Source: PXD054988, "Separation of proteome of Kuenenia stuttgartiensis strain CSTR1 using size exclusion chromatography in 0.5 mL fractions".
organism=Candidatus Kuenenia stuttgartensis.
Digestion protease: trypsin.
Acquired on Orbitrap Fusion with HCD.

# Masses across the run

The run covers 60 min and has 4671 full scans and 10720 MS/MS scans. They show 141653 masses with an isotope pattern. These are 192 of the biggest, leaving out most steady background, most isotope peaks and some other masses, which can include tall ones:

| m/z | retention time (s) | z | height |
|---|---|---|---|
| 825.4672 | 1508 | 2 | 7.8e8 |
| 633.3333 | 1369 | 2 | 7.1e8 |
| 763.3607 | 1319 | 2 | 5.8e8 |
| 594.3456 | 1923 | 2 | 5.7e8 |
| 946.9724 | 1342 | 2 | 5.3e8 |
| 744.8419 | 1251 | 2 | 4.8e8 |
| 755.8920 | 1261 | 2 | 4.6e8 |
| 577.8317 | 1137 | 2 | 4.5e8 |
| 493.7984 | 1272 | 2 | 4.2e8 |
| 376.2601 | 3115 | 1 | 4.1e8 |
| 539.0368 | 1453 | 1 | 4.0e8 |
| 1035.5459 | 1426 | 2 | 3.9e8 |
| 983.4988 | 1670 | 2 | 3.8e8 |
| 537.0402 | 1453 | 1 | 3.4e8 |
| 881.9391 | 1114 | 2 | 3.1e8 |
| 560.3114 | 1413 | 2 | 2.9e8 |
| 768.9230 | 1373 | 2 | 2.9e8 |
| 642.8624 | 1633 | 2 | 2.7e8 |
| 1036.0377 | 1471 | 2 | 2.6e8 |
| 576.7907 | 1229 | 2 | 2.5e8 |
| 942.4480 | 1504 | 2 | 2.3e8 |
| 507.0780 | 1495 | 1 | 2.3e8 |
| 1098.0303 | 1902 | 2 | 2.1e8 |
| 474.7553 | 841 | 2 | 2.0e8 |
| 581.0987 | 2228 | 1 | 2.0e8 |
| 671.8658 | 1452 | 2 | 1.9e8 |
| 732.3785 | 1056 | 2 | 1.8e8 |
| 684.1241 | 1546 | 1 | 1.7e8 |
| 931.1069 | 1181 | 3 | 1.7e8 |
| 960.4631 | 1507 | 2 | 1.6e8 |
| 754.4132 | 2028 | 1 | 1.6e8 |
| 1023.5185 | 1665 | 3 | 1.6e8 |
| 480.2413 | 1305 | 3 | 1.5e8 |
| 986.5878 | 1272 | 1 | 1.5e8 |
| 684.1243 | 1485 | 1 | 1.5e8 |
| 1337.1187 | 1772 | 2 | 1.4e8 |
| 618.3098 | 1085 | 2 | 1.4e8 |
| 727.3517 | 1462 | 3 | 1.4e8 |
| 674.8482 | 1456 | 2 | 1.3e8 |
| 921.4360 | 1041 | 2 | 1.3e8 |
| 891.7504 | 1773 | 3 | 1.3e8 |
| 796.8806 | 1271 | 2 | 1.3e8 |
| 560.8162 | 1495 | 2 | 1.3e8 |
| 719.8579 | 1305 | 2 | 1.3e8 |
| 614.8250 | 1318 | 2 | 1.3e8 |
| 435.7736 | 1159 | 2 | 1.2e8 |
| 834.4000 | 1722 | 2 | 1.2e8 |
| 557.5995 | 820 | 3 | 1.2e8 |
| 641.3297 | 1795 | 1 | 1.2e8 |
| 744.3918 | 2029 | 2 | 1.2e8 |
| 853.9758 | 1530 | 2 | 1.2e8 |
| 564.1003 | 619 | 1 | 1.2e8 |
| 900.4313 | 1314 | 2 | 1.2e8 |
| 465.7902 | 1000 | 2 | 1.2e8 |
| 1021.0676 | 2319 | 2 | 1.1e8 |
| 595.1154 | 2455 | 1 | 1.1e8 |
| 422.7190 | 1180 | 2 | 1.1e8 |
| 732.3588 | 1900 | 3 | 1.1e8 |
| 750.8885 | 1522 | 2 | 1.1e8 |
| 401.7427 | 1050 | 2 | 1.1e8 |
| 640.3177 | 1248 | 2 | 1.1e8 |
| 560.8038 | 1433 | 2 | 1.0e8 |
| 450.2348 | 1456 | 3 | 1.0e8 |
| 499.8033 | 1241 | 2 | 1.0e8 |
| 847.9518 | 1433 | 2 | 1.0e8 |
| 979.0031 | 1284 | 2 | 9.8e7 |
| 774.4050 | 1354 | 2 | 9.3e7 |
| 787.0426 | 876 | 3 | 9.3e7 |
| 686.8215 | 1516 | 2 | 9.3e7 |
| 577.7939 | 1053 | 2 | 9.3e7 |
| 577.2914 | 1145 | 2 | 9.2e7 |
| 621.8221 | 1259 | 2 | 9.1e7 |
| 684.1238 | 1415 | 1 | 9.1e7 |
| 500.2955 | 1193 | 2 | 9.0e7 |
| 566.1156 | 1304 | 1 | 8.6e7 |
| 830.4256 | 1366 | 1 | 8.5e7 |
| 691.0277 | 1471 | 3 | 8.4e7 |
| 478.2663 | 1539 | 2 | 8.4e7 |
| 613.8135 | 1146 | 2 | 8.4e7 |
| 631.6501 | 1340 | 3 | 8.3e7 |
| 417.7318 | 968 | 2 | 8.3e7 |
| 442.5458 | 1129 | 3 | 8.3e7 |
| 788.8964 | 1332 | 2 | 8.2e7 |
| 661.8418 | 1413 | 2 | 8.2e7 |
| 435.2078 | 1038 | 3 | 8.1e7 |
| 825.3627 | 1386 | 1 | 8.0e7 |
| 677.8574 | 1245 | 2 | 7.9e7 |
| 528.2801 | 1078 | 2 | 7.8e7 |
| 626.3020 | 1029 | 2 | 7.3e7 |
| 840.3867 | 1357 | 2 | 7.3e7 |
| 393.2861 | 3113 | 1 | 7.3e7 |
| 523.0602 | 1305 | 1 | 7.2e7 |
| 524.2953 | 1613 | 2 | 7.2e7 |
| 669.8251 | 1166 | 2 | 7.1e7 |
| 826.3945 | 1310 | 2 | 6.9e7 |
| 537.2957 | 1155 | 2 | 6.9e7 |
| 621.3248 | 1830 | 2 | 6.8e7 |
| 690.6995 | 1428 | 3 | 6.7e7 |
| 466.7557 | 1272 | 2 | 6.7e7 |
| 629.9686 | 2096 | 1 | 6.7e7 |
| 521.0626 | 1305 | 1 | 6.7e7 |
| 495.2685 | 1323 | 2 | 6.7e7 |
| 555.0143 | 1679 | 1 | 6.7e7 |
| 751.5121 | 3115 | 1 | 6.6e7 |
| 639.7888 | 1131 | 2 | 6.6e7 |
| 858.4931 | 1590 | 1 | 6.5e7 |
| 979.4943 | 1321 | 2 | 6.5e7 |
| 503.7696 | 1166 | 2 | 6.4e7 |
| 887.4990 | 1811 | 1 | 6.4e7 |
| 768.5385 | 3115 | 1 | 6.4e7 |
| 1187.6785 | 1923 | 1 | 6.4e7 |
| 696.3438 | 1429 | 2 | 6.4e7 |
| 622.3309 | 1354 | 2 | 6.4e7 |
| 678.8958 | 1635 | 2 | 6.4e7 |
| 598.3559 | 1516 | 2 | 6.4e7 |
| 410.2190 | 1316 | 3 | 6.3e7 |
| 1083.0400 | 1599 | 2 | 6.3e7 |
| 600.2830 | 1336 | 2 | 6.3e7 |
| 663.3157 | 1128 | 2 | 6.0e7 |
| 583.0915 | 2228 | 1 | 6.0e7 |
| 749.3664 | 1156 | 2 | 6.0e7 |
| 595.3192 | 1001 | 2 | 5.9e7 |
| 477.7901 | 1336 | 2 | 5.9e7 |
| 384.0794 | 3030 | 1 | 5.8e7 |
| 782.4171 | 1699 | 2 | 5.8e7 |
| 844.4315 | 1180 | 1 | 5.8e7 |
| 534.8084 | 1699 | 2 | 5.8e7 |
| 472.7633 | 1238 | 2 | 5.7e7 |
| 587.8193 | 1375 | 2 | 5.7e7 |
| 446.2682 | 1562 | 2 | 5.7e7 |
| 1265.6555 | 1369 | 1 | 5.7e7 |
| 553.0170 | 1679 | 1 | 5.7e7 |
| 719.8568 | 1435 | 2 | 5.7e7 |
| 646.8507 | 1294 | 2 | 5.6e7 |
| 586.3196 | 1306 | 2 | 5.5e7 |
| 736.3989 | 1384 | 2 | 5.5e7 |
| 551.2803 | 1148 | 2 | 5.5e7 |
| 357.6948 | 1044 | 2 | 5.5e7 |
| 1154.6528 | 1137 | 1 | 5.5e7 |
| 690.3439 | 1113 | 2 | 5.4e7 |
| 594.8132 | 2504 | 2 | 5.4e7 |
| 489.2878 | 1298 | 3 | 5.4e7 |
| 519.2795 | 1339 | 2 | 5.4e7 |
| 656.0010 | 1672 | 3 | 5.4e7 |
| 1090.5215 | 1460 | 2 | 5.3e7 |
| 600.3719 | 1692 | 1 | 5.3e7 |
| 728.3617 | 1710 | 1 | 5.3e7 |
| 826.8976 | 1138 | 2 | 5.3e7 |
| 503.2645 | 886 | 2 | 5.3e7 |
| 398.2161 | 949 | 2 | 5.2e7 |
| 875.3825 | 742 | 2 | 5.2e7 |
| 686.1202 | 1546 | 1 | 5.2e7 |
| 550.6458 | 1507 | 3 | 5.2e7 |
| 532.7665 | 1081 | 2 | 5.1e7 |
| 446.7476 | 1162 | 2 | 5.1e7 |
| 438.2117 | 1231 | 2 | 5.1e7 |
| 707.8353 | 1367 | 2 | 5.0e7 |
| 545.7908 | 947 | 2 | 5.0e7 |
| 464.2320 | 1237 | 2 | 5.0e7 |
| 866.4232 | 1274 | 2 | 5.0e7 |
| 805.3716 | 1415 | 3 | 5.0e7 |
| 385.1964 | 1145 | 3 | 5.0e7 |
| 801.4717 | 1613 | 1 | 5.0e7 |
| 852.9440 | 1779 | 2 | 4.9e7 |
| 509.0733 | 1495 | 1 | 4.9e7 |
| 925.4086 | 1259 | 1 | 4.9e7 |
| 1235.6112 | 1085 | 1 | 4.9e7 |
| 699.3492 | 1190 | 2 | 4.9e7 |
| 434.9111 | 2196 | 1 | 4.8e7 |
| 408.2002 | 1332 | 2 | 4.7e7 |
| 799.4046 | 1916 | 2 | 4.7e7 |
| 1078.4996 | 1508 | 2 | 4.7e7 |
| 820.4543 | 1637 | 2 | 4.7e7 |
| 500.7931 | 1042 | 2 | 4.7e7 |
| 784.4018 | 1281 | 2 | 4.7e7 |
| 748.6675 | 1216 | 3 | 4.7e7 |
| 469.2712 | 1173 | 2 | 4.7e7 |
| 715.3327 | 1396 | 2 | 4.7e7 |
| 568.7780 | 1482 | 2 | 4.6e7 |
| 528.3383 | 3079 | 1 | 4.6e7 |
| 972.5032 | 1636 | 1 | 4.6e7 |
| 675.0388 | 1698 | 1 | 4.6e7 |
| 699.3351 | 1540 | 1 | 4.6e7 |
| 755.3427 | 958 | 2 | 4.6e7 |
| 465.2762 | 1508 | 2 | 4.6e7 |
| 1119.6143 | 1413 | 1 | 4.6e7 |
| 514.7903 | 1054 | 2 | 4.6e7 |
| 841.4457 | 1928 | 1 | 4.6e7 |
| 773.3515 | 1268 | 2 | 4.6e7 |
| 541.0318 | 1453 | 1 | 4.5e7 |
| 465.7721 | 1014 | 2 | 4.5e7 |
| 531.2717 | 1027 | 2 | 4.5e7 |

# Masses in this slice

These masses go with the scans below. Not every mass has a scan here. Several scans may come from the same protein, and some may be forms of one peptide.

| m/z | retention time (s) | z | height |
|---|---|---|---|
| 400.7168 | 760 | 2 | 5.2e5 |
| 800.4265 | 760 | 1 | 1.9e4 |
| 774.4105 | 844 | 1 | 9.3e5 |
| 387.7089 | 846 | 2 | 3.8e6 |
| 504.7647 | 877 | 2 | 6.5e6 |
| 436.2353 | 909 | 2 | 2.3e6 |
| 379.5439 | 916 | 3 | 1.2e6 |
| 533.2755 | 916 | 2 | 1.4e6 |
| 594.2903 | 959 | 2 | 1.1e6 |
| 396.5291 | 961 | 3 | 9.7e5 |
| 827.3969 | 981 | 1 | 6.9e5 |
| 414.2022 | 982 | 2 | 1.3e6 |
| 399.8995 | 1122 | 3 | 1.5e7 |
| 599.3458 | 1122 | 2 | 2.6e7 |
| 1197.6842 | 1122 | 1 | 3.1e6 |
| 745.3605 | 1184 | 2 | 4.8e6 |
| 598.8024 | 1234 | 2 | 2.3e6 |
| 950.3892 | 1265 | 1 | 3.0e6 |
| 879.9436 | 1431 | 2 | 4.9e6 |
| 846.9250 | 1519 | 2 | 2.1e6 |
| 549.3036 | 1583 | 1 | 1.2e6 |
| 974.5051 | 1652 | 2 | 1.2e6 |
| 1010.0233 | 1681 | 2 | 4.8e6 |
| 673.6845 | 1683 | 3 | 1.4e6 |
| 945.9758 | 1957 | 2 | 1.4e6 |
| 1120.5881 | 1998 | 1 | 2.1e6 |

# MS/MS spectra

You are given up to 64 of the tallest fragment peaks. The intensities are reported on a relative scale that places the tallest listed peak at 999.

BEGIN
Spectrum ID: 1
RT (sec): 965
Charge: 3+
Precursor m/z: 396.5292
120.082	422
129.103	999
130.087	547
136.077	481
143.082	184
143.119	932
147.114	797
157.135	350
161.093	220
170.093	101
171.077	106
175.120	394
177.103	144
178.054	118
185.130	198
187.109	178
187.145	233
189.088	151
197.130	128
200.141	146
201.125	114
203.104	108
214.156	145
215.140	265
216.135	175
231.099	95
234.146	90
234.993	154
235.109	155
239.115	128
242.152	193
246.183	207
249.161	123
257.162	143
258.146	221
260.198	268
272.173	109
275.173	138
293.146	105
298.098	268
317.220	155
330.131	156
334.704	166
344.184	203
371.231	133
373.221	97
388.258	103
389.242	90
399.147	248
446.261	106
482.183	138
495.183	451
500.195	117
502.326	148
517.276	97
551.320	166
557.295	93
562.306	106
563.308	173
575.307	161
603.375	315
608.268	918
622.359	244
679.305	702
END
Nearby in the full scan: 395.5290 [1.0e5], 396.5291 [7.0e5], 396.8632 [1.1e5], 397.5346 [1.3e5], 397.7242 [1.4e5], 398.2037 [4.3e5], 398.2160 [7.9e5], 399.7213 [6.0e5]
Shortlist:
- TC(cam)HTLEEAVK, 0.99
Assignments: 129.10: y(1)-H2O, 130.09: y(1)-NH3, 147.11: y(1), 246.18: y(2), 317.22: y(3), 399.15: b(3), 446.26: y(4), 482.18: b(4)-H2O, 500.20: b(4), 557.30: y(5)-H2O, 575.31: y(5)

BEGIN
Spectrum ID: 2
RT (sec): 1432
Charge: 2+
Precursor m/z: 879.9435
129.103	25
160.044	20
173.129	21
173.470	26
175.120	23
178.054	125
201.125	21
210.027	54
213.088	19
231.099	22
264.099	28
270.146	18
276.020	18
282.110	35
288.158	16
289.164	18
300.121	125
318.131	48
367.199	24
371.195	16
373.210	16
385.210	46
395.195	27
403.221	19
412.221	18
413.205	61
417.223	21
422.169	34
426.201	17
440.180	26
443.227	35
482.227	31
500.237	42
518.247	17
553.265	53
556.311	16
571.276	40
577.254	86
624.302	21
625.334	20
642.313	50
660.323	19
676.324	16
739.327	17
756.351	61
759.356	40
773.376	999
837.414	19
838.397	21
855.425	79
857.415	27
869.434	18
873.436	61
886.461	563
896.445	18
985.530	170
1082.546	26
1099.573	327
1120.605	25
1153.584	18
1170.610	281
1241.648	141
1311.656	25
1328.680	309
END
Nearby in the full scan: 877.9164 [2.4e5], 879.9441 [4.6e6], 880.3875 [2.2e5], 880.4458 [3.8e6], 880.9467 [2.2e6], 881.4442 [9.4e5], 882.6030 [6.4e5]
Shortlist:
- ETSISAANVLPVC(cam)QNR, 0.99
Assignments: 173.13: internal-SI-CO, 175.12: y(1), 201.13: internal-SI, 213.09: b(2)-H2O, 231.10: b(2), 270.15: internal-SIS-H2O, 288.16: internal-SIS, 289.16: y(2), 300.12: b(3)-H2O, 318.13: b(3), 413.21: b(4)-H2O, 417.22: y(3), 500.24: b(5)-H2O, 518.25: b(5), 571.28: b(6)-H2O, 577.25: y(4), 642.31: b(7)-H2O, 660.32: b(7), 676.32: y(5), 756.35: b(8)-H2O, 773.38: y(6), 855.43: b(9)-H2O, 869.43: y(7)-NH3, 873.44: b(9), 886.46: y(7), 985.53: y(8), 1082.55: y(9)-NH3, 1099.57: y(9), 1153.58: y(10)-NH3, 1170.61: y(10), 1241.65: y(11), 1311.66: y(12)-NH3, 1328.68: y(12)

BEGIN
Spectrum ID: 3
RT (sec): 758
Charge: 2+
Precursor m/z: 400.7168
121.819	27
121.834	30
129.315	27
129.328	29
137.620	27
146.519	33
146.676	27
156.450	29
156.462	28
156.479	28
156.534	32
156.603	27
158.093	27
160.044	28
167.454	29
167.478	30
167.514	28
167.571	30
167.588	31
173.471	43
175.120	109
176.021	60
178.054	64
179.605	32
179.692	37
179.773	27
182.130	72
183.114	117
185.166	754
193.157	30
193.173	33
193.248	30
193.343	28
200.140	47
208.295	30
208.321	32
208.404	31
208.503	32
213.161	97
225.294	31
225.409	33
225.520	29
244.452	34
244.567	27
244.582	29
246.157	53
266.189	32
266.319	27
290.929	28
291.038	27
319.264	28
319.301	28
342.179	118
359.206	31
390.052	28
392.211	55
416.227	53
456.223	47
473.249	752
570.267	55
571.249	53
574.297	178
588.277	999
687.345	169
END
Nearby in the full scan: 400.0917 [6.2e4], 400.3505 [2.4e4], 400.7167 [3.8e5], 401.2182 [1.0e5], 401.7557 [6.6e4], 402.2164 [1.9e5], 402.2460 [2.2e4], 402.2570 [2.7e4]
Shortlist:
- LVDGGPSR, 0.99
Assignments: 158.09: y(1)-NH3, 175.12: y(1), 185.17: a(2), 213.16: b(2), 342.18: y(3)-NH3, 359.21: y(3), 416.23: y(4), 456.22: y(5)-NH3, 473.25: y(5), 570.27: y(6)-H2O, 571.25: y(6)-NH3, 588.28: y(6), 687.35: y(7)

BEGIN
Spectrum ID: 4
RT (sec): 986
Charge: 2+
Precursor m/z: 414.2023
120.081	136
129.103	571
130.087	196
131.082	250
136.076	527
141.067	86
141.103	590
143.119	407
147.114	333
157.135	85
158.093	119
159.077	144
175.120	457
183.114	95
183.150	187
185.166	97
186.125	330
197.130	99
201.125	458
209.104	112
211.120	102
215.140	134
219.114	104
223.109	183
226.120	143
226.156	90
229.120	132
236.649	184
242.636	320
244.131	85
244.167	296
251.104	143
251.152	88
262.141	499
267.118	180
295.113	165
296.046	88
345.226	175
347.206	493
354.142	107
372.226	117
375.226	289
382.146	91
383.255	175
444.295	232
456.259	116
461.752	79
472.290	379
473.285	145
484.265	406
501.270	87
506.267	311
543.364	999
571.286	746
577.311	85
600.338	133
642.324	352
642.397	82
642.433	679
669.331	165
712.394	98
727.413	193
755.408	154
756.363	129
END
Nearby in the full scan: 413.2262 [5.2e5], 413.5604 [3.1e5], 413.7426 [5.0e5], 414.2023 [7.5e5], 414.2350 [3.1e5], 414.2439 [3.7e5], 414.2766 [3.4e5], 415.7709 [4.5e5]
Shortlist:
- ASYMIDK, 0.99
Assignments: 129.10: y(1)-H2O, 130.09: y(1)-NH3, 131.08: a(2), 136.08: imm. Y, 141.07: b(2)-H2O, 147.11: y(1), 159.08: b(2), 244.13: y(2)-H2O, 262.14: y(2), 375.23: y(3), 506.27: y(4), 669.33: y(5), 756.36: y(6)

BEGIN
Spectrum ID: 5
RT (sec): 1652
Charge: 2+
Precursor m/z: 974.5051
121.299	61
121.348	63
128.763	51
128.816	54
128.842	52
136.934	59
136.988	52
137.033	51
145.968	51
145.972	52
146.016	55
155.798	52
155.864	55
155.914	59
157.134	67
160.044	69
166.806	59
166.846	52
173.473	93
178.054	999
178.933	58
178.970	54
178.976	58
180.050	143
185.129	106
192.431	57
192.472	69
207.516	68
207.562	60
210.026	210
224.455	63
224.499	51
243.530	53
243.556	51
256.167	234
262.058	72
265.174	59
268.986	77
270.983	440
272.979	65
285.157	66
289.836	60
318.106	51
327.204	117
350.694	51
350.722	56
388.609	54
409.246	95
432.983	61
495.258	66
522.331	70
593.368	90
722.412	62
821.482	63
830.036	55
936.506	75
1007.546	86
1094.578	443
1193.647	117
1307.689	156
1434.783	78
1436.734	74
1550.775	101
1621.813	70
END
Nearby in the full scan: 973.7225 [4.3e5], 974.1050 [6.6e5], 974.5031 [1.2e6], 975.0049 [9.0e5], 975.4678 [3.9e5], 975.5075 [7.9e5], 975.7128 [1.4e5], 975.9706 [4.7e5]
Shortlist:
- ALAAANENVSADVEALYVK, 0.99
Assignments: 157.13: a(2), 185.13: b(2), 256.17: b(3), 327.20: b(4), 409.25: y(3), 495.26: b(6)-NH3, 522.33: y(4), 593.37: y(5), 722.41: y(6), 821.48: y(7), 936.51: y(8), 1007.55: y(9), 1094.58: y(10), 1193.65: y(11), 1307.69: y(12), 1436.73: y(13), 1550.78: y(14), 1621.81: y(15)

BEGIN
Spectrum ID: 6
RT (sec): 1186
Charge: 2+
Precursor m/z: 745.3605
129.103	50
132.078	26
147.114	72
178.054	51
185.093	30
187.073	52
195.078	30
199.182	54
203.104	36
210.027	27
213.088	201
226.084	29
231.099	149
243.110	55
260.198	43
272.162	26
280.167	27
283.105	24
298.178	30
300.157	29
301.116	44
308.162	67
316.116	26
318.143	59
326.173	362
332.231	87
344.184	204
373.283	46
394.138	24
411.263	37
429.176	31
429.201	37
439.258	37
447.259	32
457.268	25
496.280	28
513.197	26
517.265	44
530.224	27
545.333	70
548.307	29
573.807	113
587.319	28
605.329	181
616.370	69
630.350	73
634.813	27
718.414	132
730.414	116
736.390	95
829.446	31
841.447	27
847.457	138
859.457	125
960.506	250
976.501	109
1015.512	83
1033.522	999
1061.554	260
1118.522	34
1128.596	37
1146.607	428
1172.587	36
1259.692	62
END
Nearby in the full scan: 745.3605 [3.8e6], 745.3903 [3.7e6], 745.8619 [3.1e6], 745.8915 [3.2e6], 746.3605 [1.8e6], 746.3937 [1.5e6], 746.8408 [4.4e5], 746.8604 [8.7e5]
Shortlist:
- ADNQTTENAGDLLK, 0.99
Assignments: 129.10: y(1)-H2O, 147.11: y(1), 187.07: b(2), 243.11: internal-NAG, 260.20: y(2), 283.11: b(3)-H2O, 301.12: b(3), 373.28: y(3), 429.18: b(4), 513.20: b(5)-NH3, 530.22: b(5), 545.33: y(5), 616.37: y(6), 730.41: y(7), 841.45: y(8)-H2O, 859.46: y(8), 960.51: y(9), 1061.55: y(10), 1172.59: y(11)-NH3
Apparently also in the isolation window: ETIIGEEIGTDGKK, 2+, precursor 745.39. Ions: 231.10: b(2), 332.23: y(3), 344.18: b(3), 447.26: y(4), 457.27: b(4), 548.31: y(5), 605.33: y(6), 718.41: y(7), 847.46: y(8), 976.50: y(9), 1033.52: y(10), 1146.61: y(11), 1259.69: y(12)

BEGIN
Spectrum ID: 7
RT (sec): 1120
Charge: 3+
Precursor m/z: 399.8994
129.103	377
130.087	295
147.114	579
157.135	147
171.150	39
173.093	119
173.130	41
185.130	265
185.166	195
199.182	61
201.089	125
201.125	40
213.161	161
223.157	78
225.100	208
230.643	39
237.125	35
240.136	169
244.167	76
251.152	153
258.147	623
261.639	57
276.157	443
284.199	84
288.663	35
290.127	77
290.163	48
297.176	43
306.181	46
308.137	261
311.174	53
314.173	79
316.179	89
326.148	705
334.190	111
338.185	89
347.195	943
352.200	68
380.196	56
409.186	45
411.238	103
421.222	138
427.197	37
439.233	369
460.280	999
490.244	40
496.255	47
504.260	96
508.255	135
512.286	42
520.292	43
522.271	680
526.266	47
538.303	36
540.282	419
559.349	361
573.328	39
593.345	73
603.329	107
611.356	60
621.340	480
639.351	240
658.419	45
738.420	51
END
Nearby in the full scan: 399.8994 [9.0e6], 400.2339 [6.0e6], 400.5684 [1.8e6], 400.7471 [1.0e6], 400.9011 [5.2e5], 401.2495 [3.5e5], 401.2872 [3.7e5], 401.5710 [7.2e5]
Shortlist:
- TSHITVVLAEK, 0.99
Assignments: 129.10: y(1)-H2O, 130.09: y(1)-NH3, 147.11: y(1), 157.14: internal-LA-CO, 173.09: internal-AE-CO, 173.13: internal-TV-CO, 185.13: internal-LA, 185.17: internal-VL-CO, 201.09: internal-AE, 201.13: internal-TV, 213.16: internal-VL, 223.16: internal-HI-CO, 225.10: internal-SH, 230.64: y(4)(2+), 251.15: internal-HI, 258.15: y(2)-H2O, 261.64: b(5)-H2O(2+), 276.16: y(2), 284.20: internal-VLA, 308.14: b(3)-H2O, 311.17: b(6)-H2O(2+), 314.17: internal-LAE, 326.15: b(3), 334.19: internal-HIT-H2O, 338.19: internal-SHI, 347.20: y(3), 352.20: internal-HIT, 411.24: a(4), 421.22: b(4)-H2O, 439.23: b(4), 460.28: y(4), 512.29: a(5), 522.27: b(5)-H2O, 540.28: b(5), 559.35: y(5), 611.36: a(6), 621.34: b(6)-H2O, 639.35: b(6), 658.42: y(6), 738.42: b(7)

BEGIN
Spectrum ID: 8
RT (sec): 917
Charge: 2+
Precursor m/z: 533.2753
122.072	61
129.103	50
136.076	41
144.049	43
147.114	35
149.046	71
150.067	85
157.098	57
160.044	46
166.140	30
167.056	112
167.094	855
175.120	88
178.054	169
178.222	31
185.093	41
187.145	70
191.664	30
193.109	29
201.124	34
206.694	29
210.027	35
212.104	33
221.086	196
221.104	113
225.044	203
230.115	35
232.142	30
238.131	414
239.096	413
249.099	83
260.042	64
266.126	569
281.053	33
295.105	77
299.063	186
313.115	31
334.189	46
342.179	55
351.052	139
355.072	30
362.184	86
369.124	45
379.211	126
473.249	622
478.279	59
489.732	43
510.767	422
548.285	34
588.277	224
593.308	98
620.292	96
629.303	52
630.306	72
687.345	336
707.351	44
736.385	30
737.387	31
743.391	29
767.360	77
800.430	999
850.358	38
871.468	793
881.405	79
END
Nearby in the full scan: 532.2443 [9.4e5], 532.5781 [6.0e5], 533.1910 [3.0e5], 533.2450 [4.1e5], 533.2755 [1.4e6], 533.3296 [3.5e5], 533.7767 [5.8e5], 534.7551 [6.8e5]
Compared with scan 3, this peptide measures about 265.12 Da heavier. Shared peaks include scan 3's y(1), y(5), y(6) and y(7). Moved by the same mass: scan 3's b(2) to 478.28 (b(4) here).
Shortlist:
- H(cam)ALVDGGPSR, 0.70
- (cam)-HALVDGGPSR, 0.20
Same sequence; the site is what is uncertain.
Assignments (top candidate): 157.10: internal-PS-CO, 167.09: a(1), 175.12: y(1), 185.09: internal-PS, 212.10: internal-GGP, 238.13: a(2), 266.13: b(2), 342.18: y(3)-NH3, 379.21: b(3), 473.25: y(5), 478.28: b(4), 588.28: y(6), 593.31: b(5), 687.35: y(7), 707.35: b(7), 800.43: y(8), 871.47: y(9)

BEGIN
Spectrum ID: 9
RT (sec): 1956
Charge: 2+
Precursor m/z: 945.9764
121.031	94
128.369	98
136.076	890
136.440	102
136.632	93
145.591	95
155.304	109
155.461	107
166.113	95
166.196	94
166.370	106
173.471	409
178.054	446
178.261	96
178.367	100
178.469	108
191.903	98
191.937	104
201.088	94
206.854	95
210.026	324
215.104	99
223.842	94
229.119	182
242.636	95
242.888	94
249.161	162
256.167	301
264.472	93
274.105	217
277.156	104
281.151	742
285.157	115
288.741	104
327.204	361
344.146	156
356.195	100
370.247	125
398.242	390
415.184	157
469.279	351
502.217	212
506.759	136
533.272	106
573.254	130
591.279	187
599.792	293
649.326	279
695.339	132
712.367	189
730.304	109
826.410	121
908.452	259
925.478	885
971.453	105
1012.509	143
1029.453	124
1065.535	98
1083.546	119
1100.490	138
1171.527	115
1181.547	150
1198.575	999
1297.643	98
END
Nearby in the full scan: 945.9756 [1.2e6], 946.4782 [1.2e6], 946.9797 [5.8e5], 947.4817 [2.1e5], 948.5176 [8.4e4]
Shortlist:
- AALAAANENVSADVEALYV, 0.99
Assignments: 136.08: imm. Y, 201.09: internal-EA, 215.10: internal-DV, 229.12: internal-VE, 249.16: internal-LY-CO, 256.17: b(3), 274.11: internal-SAD, 277.16: internal-LY, 281.15: y(2), 327.20: b(4), 344.15: internal-DVE, 370.25: a(5), 398.24: b(5), 415.18: internal-ADVE, 469.28: b(6), 695.34: b(8)-NH3, 712.37: b(8), 826.41: b(9), 908.45: b(10)-NH3, 925.48: b(10), 1012.51: b(11), 1083.55: b(12), 1181.55: b(13)-NH3, 1198.58: b(13), 1297.64: b(14)

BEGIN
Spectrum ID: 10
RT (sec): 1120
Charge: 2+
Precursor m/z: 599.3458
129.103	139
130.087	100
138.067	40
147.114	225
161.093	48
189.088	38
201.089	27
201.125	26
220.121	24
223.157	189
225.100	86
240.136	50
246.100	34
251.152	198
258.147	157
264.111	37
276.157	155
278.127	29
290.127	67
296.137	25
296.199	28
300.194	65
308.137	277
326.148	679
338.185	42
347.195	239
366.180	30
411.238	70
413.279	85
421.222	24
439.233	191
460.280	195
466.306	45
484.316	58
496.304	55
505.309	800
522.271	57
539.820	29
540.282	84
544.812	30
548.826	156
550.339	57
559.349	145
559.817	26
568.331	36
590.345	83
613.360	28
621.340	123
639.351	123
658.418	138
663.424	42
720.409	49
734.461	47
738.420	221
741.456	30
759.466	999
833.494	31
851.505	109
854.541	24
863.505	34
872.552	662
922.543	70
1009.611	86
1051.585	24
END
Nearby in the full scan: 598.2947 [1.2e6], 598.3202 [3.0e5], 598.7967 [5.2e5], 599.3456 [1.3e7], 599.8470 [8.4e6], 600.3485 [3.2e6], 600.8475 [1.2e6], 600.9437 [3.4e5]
Same neutral mass as scan 7, at another charge and at about the same time. Recurring here: scan 7's b(6), b(7), y(1), y(2), y(3), y(4), y(5) and y(6).
Shortlist:
- TSHITVVLAEK, 0.99
Assignments: 129.10: y(1)-H2O, 130.09: y(1)-NH3, 147.11: y(1), 161.09: a(2), 189.09: b(2), 201.09: internal-AE, 201.13: internal-TV, 223.16: internal-HI-CO, 225.10: internal-SH, 251.15: internal-HI, 258.15: y(2)-H2O, 276.16: y(2), 300.19: internal-TVV, 308.14: b(3)-H2O, 326.15: b(3), 338.19: internal-SHI, 347.20: y(3), 411.24: a(4), 413.28: internal-ITVV, 421.22: b(4)-H2O, 439.23: b(4), 460.28: y(4), 496.30: y(9)-H2O(2+), 505.31: y(9)(2+), 522.27: b(5)-H2O, 539.82: y(10)-H2O(2+), 540.28: b(5), 548.83: y(10)(2+), 559.35: y(5), 590.35: prec-H2O(2+), 621.34: b(6)-H2O, 639.35: b(6), 658.42: y(6), 720.41: b(7)-H2O, 738.42: b(7), 741.46: y(7)-H2O, 759.47: y(7), 833.49: b(8)-H2O, 851.51: b(8), 854.54: y(8)-H2O, 872.55: y(8), 922.54: b(9), 1009.61: y(9), 1051.59: b(10)

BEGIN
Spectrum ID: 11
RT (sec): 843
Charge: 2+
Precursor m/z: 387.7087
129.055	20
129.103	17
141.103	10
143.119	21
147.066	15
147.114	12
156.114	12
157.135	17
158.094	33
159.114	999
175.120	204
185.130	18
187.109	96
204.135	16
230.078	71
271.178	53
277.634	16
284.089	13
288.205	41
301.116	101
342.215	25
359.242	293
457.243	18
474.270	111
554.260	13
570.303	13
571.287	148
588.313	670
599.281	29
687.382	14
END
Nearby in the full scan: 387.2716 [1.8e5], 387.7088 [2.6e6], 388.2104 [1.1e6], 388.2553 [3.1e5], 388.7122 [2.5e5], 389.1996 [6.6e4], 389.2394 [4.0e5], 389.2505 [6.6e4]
Shortlist:
- SVNDALR, 0.99
Assignments: 157.14: internal-AL-CO, 158.09: y(1)-NH3, 159.11: a(2), 175.12: y(1), 185.13: internal-AL, 187.11: b(2), 230.08: internal-ND, 271.18: y(2)-NH3, 288.21: y(2), 301.12: internal-NDA, 342.22: y(3)-NH3, 359.24: y(3), 457.24: y(4)-NH3, 474.27: y(4), 570.30: y(5)-H2O, 571.29: y(5)-NH3, 588.31: y(5), 687.38: y(6)

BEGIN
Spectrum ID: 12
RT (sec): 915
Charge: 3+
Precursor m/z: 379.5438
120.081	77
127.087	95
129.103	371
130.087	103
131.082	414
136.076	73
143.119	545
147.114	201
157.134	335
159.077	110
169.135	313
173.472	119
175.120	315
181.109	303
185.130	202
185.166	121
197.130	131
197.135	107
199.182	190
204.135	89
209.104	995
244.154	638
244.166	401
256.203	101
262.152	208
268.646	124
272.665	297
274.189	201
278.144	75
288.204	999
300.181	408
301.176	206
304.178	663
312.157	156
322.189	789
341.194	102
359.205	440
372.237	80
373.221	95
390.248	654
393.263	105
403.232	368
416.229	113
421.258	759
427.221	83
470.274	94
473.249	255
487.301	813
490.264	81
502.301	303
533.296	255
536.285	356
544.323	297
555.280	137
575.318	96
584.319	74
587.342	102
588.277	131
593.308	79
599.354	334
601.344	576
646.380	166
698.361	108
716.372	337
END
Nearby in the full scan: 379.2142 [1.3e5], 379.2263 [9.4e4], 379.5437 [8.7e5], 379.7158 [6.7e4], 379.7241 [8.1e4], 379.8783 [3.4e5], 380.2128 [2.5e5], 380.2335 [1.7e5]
Shortlist:
- HALVDGGPSRK, 0.99
Assignments: 129.10: y(1)-H2O, 130.09: y(1)-NH3, 147.11: y(1), 157.13: internal-AL-CO, 181.11: a(2), 185.13: internal-AL, 209.10: b(2), 244.15: y(4)(2+), 268.65: b(5)(2+), 272.67: y(5)(2+), 301.18: y(6)(2+), 304.18: b(3)-H2O, 322.19: b(3), 341.19: internal-PSR, 372.24: y(3)-H2O, 373.22: y(3)-NH3, 390.25: y(3), 393.26: a(4), 421.26: b(4), 470.27: y(4)-NH3, 487.30: y(4), 536.29: b(5), 544.32: y(5), 584.32: y(6)-NH3, 593.31: b(6), 601.34: y(6), 698.36: y(7)-H2O, 716.37: y(7)

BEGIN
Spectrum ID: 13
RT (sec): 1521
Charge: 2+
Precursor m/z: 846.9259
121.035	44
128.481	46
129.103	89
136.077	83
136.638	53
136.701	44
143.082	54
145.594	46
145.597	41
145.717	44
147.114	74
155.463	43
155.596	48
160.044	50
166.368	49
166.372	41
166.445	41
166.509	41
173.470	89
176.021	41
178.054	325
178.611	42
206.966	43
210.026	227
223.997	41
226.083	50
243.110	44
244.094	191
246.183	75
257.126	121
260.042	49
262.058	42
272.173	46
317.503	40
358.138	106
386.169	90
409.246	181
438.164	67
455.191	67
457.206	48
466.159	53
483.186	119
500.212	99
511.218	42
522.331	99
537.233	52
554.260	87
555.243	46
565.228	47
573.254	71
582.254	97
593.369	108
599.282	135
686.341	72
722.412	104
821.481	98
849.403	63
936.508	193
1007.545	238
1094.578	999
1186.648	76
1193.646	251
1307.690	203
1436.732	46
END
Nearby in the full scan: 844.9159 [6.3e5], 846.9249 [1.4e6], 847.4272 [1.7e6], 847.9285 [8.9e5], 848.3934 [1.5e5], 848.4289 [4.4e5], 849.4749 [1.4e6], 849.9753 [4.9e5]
Against scan 5, this peptide measures about 255.16 Da lighter. Recurring here: that scan's y(6), y(7), y(8), y(9), y(10), y(11), y(12) and y(13).
Shortlist:
- AANENVSADVEALYVK, 0.99
Assignments: 129.10: y(1)-H2O, 136.08: imm. Y, 143.08: b(2), 147.11: y(1), 226.08: internal-NE-H2O, 244.09: internal-NE, 246.18: y(2), 257.13: b(3), 358.14: internal-NEN, 386.17: b(4), 409.25: y(3), 457.21: internal-NENV, 483.19: b(5)-NH3, 500.21: b(5), 522.33: y(4), 582.25: b(6)-NH3, 593.37: y(5), 599.28: b(6), 722.41: y(6), 821.48: y(7), 936.51: y(8), 1007.55: y(9), 1094.58: y(10), 1193.65: y(11), 1307.69: y(12), 1436.73: y(13)

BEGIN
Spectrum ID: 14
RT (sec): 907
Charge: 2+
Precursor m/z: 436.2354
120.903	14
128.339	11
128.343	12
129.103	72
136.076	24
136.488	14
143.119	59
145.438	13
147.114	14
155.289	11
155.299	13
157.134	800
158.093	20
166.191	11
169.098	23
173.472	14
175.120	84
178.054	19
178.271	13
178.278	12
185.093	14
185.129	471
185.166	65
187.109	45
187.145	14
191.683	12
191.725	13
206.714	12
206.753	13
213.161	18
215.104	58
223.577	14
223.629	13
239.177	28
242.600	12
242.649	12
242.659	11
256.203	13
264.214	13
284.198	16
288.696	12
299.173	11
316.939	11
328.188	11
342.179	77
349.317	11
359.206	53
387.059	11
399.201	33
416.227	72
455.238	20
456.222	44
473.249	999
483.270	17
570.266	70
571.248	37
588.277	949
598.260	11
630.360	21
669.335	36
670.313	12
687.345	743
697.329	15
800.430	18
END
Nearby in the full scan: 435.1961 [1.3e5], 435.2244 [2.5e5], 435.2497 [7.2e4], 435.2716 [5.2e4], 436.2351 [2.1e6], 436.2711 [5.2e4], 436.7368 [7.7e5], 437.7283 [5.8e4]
Relative to scan 3, the neutral mass is about 71.04 Da heavier. The peaks in common include that scan's y(1), y(3), y(4), y(5), y(6) and y(7). Moved by the same mass: that scan's b(2) to 284.20 (b(3) here).
Shortlist:
- ALVDGGPSR, 0.99
Assignments: 157.13: a(2), 158.09: y(1)-NH3, 175.12: y(1), 185.09: internal-PS, 185.13: b(2), 185.17: internal-LV-CO, 187.11: internal-VD-CO, 213.16: internal-LV, 215.10: internal-VD, 256.20: a(3), 284.20: b(3), 328.19: internal-LVD, 342.18: y(3)-NH3, 359.21: y(3), 399.20: y(4)-NH3, 416.23: y(4), 455.24: y(5)-H2O, 456.22: y(5)-NH3, 473.25: y(5), 570.27: y(6)-H2O, 571.25: y(6)-NH3, 588.28: y(6), 669.34: y(7)-H2O, 670.31: y(7)-NH3, 687.35: y(7), 800.43: y(8)

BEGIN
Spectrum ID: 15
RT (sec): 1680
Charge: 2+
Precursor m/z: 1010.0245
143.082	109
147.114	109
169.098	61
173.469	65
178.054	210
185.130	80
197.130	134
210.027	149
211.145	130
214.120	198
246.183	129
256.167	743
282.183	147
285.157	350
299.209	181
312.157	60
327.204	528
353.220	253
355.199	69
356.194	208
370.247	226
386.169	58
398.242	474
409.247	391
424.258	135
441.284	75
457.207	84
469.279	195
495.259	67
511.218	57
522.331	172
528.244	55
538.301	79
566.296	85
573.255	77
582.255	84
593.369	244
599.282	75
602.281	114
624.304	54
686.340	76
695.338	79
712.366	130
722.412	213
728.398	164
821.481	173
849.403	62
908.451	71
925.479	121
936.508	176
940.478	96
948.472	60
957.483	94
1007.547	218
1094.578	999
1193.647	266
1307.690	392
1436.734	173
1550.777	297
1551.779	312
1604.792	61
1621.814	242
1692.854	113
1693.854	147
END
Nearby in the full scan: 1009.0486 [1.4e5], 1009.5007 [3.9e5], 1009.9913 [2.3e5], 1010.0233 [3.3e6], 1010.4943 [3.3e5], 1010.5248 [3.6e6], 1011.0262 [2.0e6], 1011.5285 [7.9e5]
Compared with scan 5, the neutral mass is about 71.04 Da heavier. The peaks in common include that scan's y(8), y(9), y(10), y(11), y(12), y(13), y(14) and y(15). Shifted by that mass: that scan's b(2) to 256.17 (b(3) here), b(3) to 327.20 (b(4) here), b(4) to 398.24 (b(5) here).
Shortlist:
- AALAAANENVSADVEALYVK, 0.99
Assignments: 143.08: b(2), 147.11: y(1), 185.13: internal-AL, 214.12: internal-NV, 246.18: y(2), 256.17: b(3), 299.21: a(4), 327.20: b(4), 370.25: a(5), 386.17: internal-AANE, 398.24: b(5), 409.25: y(3), 441.28: a(6), 457.21: internal-NENV, 469.28: b(6), 522.33: y(4), 566.30: b(7)-NH3, 593.37: y(5), 695.34: b(8)-NH3, 712.37: b(8), 722.41: y(6), 821.48: y(7), 908.45: b(10)-NH3, 925.48: b(10), 936.51: y(8), 1007.55: y(9), 1094.58: y(10), 1193.65: y(11), 1307.69: y(12), 1436.73: y(13), 1550.78: y(14), 1551.78: y(14)+i, 1604.79: y(15)-NH3, 1621.81: y(15), 1692.85: y(16), 1693.85: y(16)+i

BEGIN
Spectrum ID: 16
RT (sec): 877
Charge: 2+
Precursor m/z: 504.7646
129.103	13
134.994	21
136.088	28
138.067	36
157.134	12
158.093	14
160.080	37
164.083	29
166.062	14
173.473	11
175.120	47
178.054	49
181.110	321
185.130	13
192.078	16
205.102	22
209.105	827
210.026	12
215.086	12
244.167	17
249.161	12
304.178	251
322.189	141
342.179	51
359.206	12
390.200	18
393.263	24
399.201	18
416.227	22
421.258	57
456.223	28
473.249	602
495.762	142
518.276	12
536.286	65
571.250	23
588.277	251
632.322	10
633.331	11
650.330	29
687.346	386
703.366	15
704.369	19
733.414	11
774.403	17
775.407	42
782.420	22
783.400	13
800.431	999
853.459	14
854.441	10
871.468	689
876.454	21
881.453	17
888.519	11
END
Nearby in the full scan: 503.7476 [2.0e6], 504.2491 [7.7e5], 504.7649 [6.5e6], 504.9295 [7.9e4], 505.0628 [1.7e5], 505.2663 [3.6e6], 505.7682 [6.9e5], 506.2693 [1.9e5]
Against scan 12, this peptide measures about 128.09 Da lighter. The peaks in common include scan 12's b(2), b(3), b(4) and b(5). Moved by the same mass: that scan's y(4) to 359.21 (y(3) here), y(5) to 416.23 (y(4) here), y(6) to 473.25 (y(5) here), y(7) to 588.28 (y(6) here).
Shortlist:
- HALVDGGPSR, 0.99
Assignments: 157.13: internal-AL-CO, 158.09: y(1)-NH3, 175.12: y(1), 181.11: a(2), 185.13: internal-AL, 209.11: b(2), 304.18: b(3)-H2O, 322.19: b(3), 342.18: y(3)-NH3, 359.21: y(3), 393.26: a(4), 399.20: y(4)-NH3, 416.23: y(4), 421.26: b(4), 456.22: y(5)-NH3, 473.25: y(5), 495.76: prec-H2O(2+), 518.28: b(5)-H2O, 536.29: b(5), 571.25: y(6)-NH3, 588.28: y(6), 632.32: b(7)-H2O, 650.33: b(7), 687.35: y(7), 782.42: y(8)-H2O, 783.40: y(8)-NH3, 800.43: y(8), 853.46: y(9)-H2O, 854.44: y(9)-NH3, 871.47: y(9)

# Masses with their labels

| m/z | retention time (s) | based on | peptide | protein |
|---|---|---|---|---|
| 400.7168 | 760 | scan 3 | LVDGGPSR | rplV |
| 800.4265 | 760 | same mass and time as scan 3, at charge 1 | LVDGGPSR | rplV |
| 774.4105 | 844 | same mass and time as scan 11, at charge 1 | SVNDALR | rplV |
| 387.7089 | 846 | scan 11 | SVNDALR | rplV |
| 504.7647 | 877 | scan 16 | HALVDGGPSR | rplV |
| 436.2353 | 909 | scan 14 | ALVDGGPSR | rplV |
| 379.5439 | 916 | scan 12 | HALVDGGPSRK | rplV |
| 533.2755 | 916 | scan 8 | H(cam)ALVDGGPSR (site uncertain) | rplV |
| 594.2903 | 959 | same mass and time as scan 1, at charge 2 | TC(cam)HTLEEAVK | DUF883 domain-containing protein (Q1PY84) |
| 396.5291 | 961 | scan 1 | TC(cam)HTLEEAVK | DUF883 domain-containing protein (Q1PY84) |
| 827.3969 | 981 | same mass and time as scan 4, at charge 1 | ASYMIDK | rplV |
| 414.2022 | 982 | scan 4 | ASYMIDK | rplV |
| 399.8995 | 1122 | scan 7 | TSHITVVLAEK | rplV |
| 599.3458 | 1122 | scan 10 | TSHITVVLAEK | rplV |
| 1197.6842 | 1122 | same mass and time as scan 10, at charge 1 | TSHITVVLAEK | rplV |
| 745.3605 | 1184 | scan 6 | ADNQTTENAGDLLK | DUF883 domain-containing protein (Q1PY84) |
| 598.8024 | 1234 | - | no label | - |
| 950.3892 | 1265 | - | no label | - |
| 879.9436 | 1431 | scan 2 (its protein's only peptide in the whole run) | ETSISAANVLPVC(cam)QNR | rplX (rests on one peptide) |
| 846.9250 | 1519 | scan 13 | AANENVSADVEALYVK | rplV |
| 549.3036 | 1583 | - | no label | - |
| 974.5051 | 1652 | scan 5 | ALAAANENVSADVEALYVK | rplV |
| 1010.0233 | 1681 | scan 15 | AALAAANENVSADVEALYVK | rplV |
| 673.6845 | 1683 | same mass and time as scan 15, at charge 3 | AALAAANENVSADVEALYVK | rplV |
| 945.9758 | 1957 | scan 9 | AALAAANENVSADVEALYV | rplV |
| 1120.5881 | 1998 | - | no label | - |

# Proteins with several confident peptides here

- Scans 1 and 6: 2 peptides of DUF883 domain-containing protein (KsCSTR_12170, Q1PY84, Kuenenia stuttgartiensis). These scans cover residues 2-15 and 63-72 of its 118 residues.
- Scans 3, 4, 5, 7, 8, 9, 10, 11, 12, 13, 14, 15 and 16: 11 peptides of Large ribosomal subunit protein uL22 (rplV, Q1Q152, Kuenenia stuttgartiensis). These scans cover residues 28-34, 43-49, 53-83 and 100-110 of its 113 residues.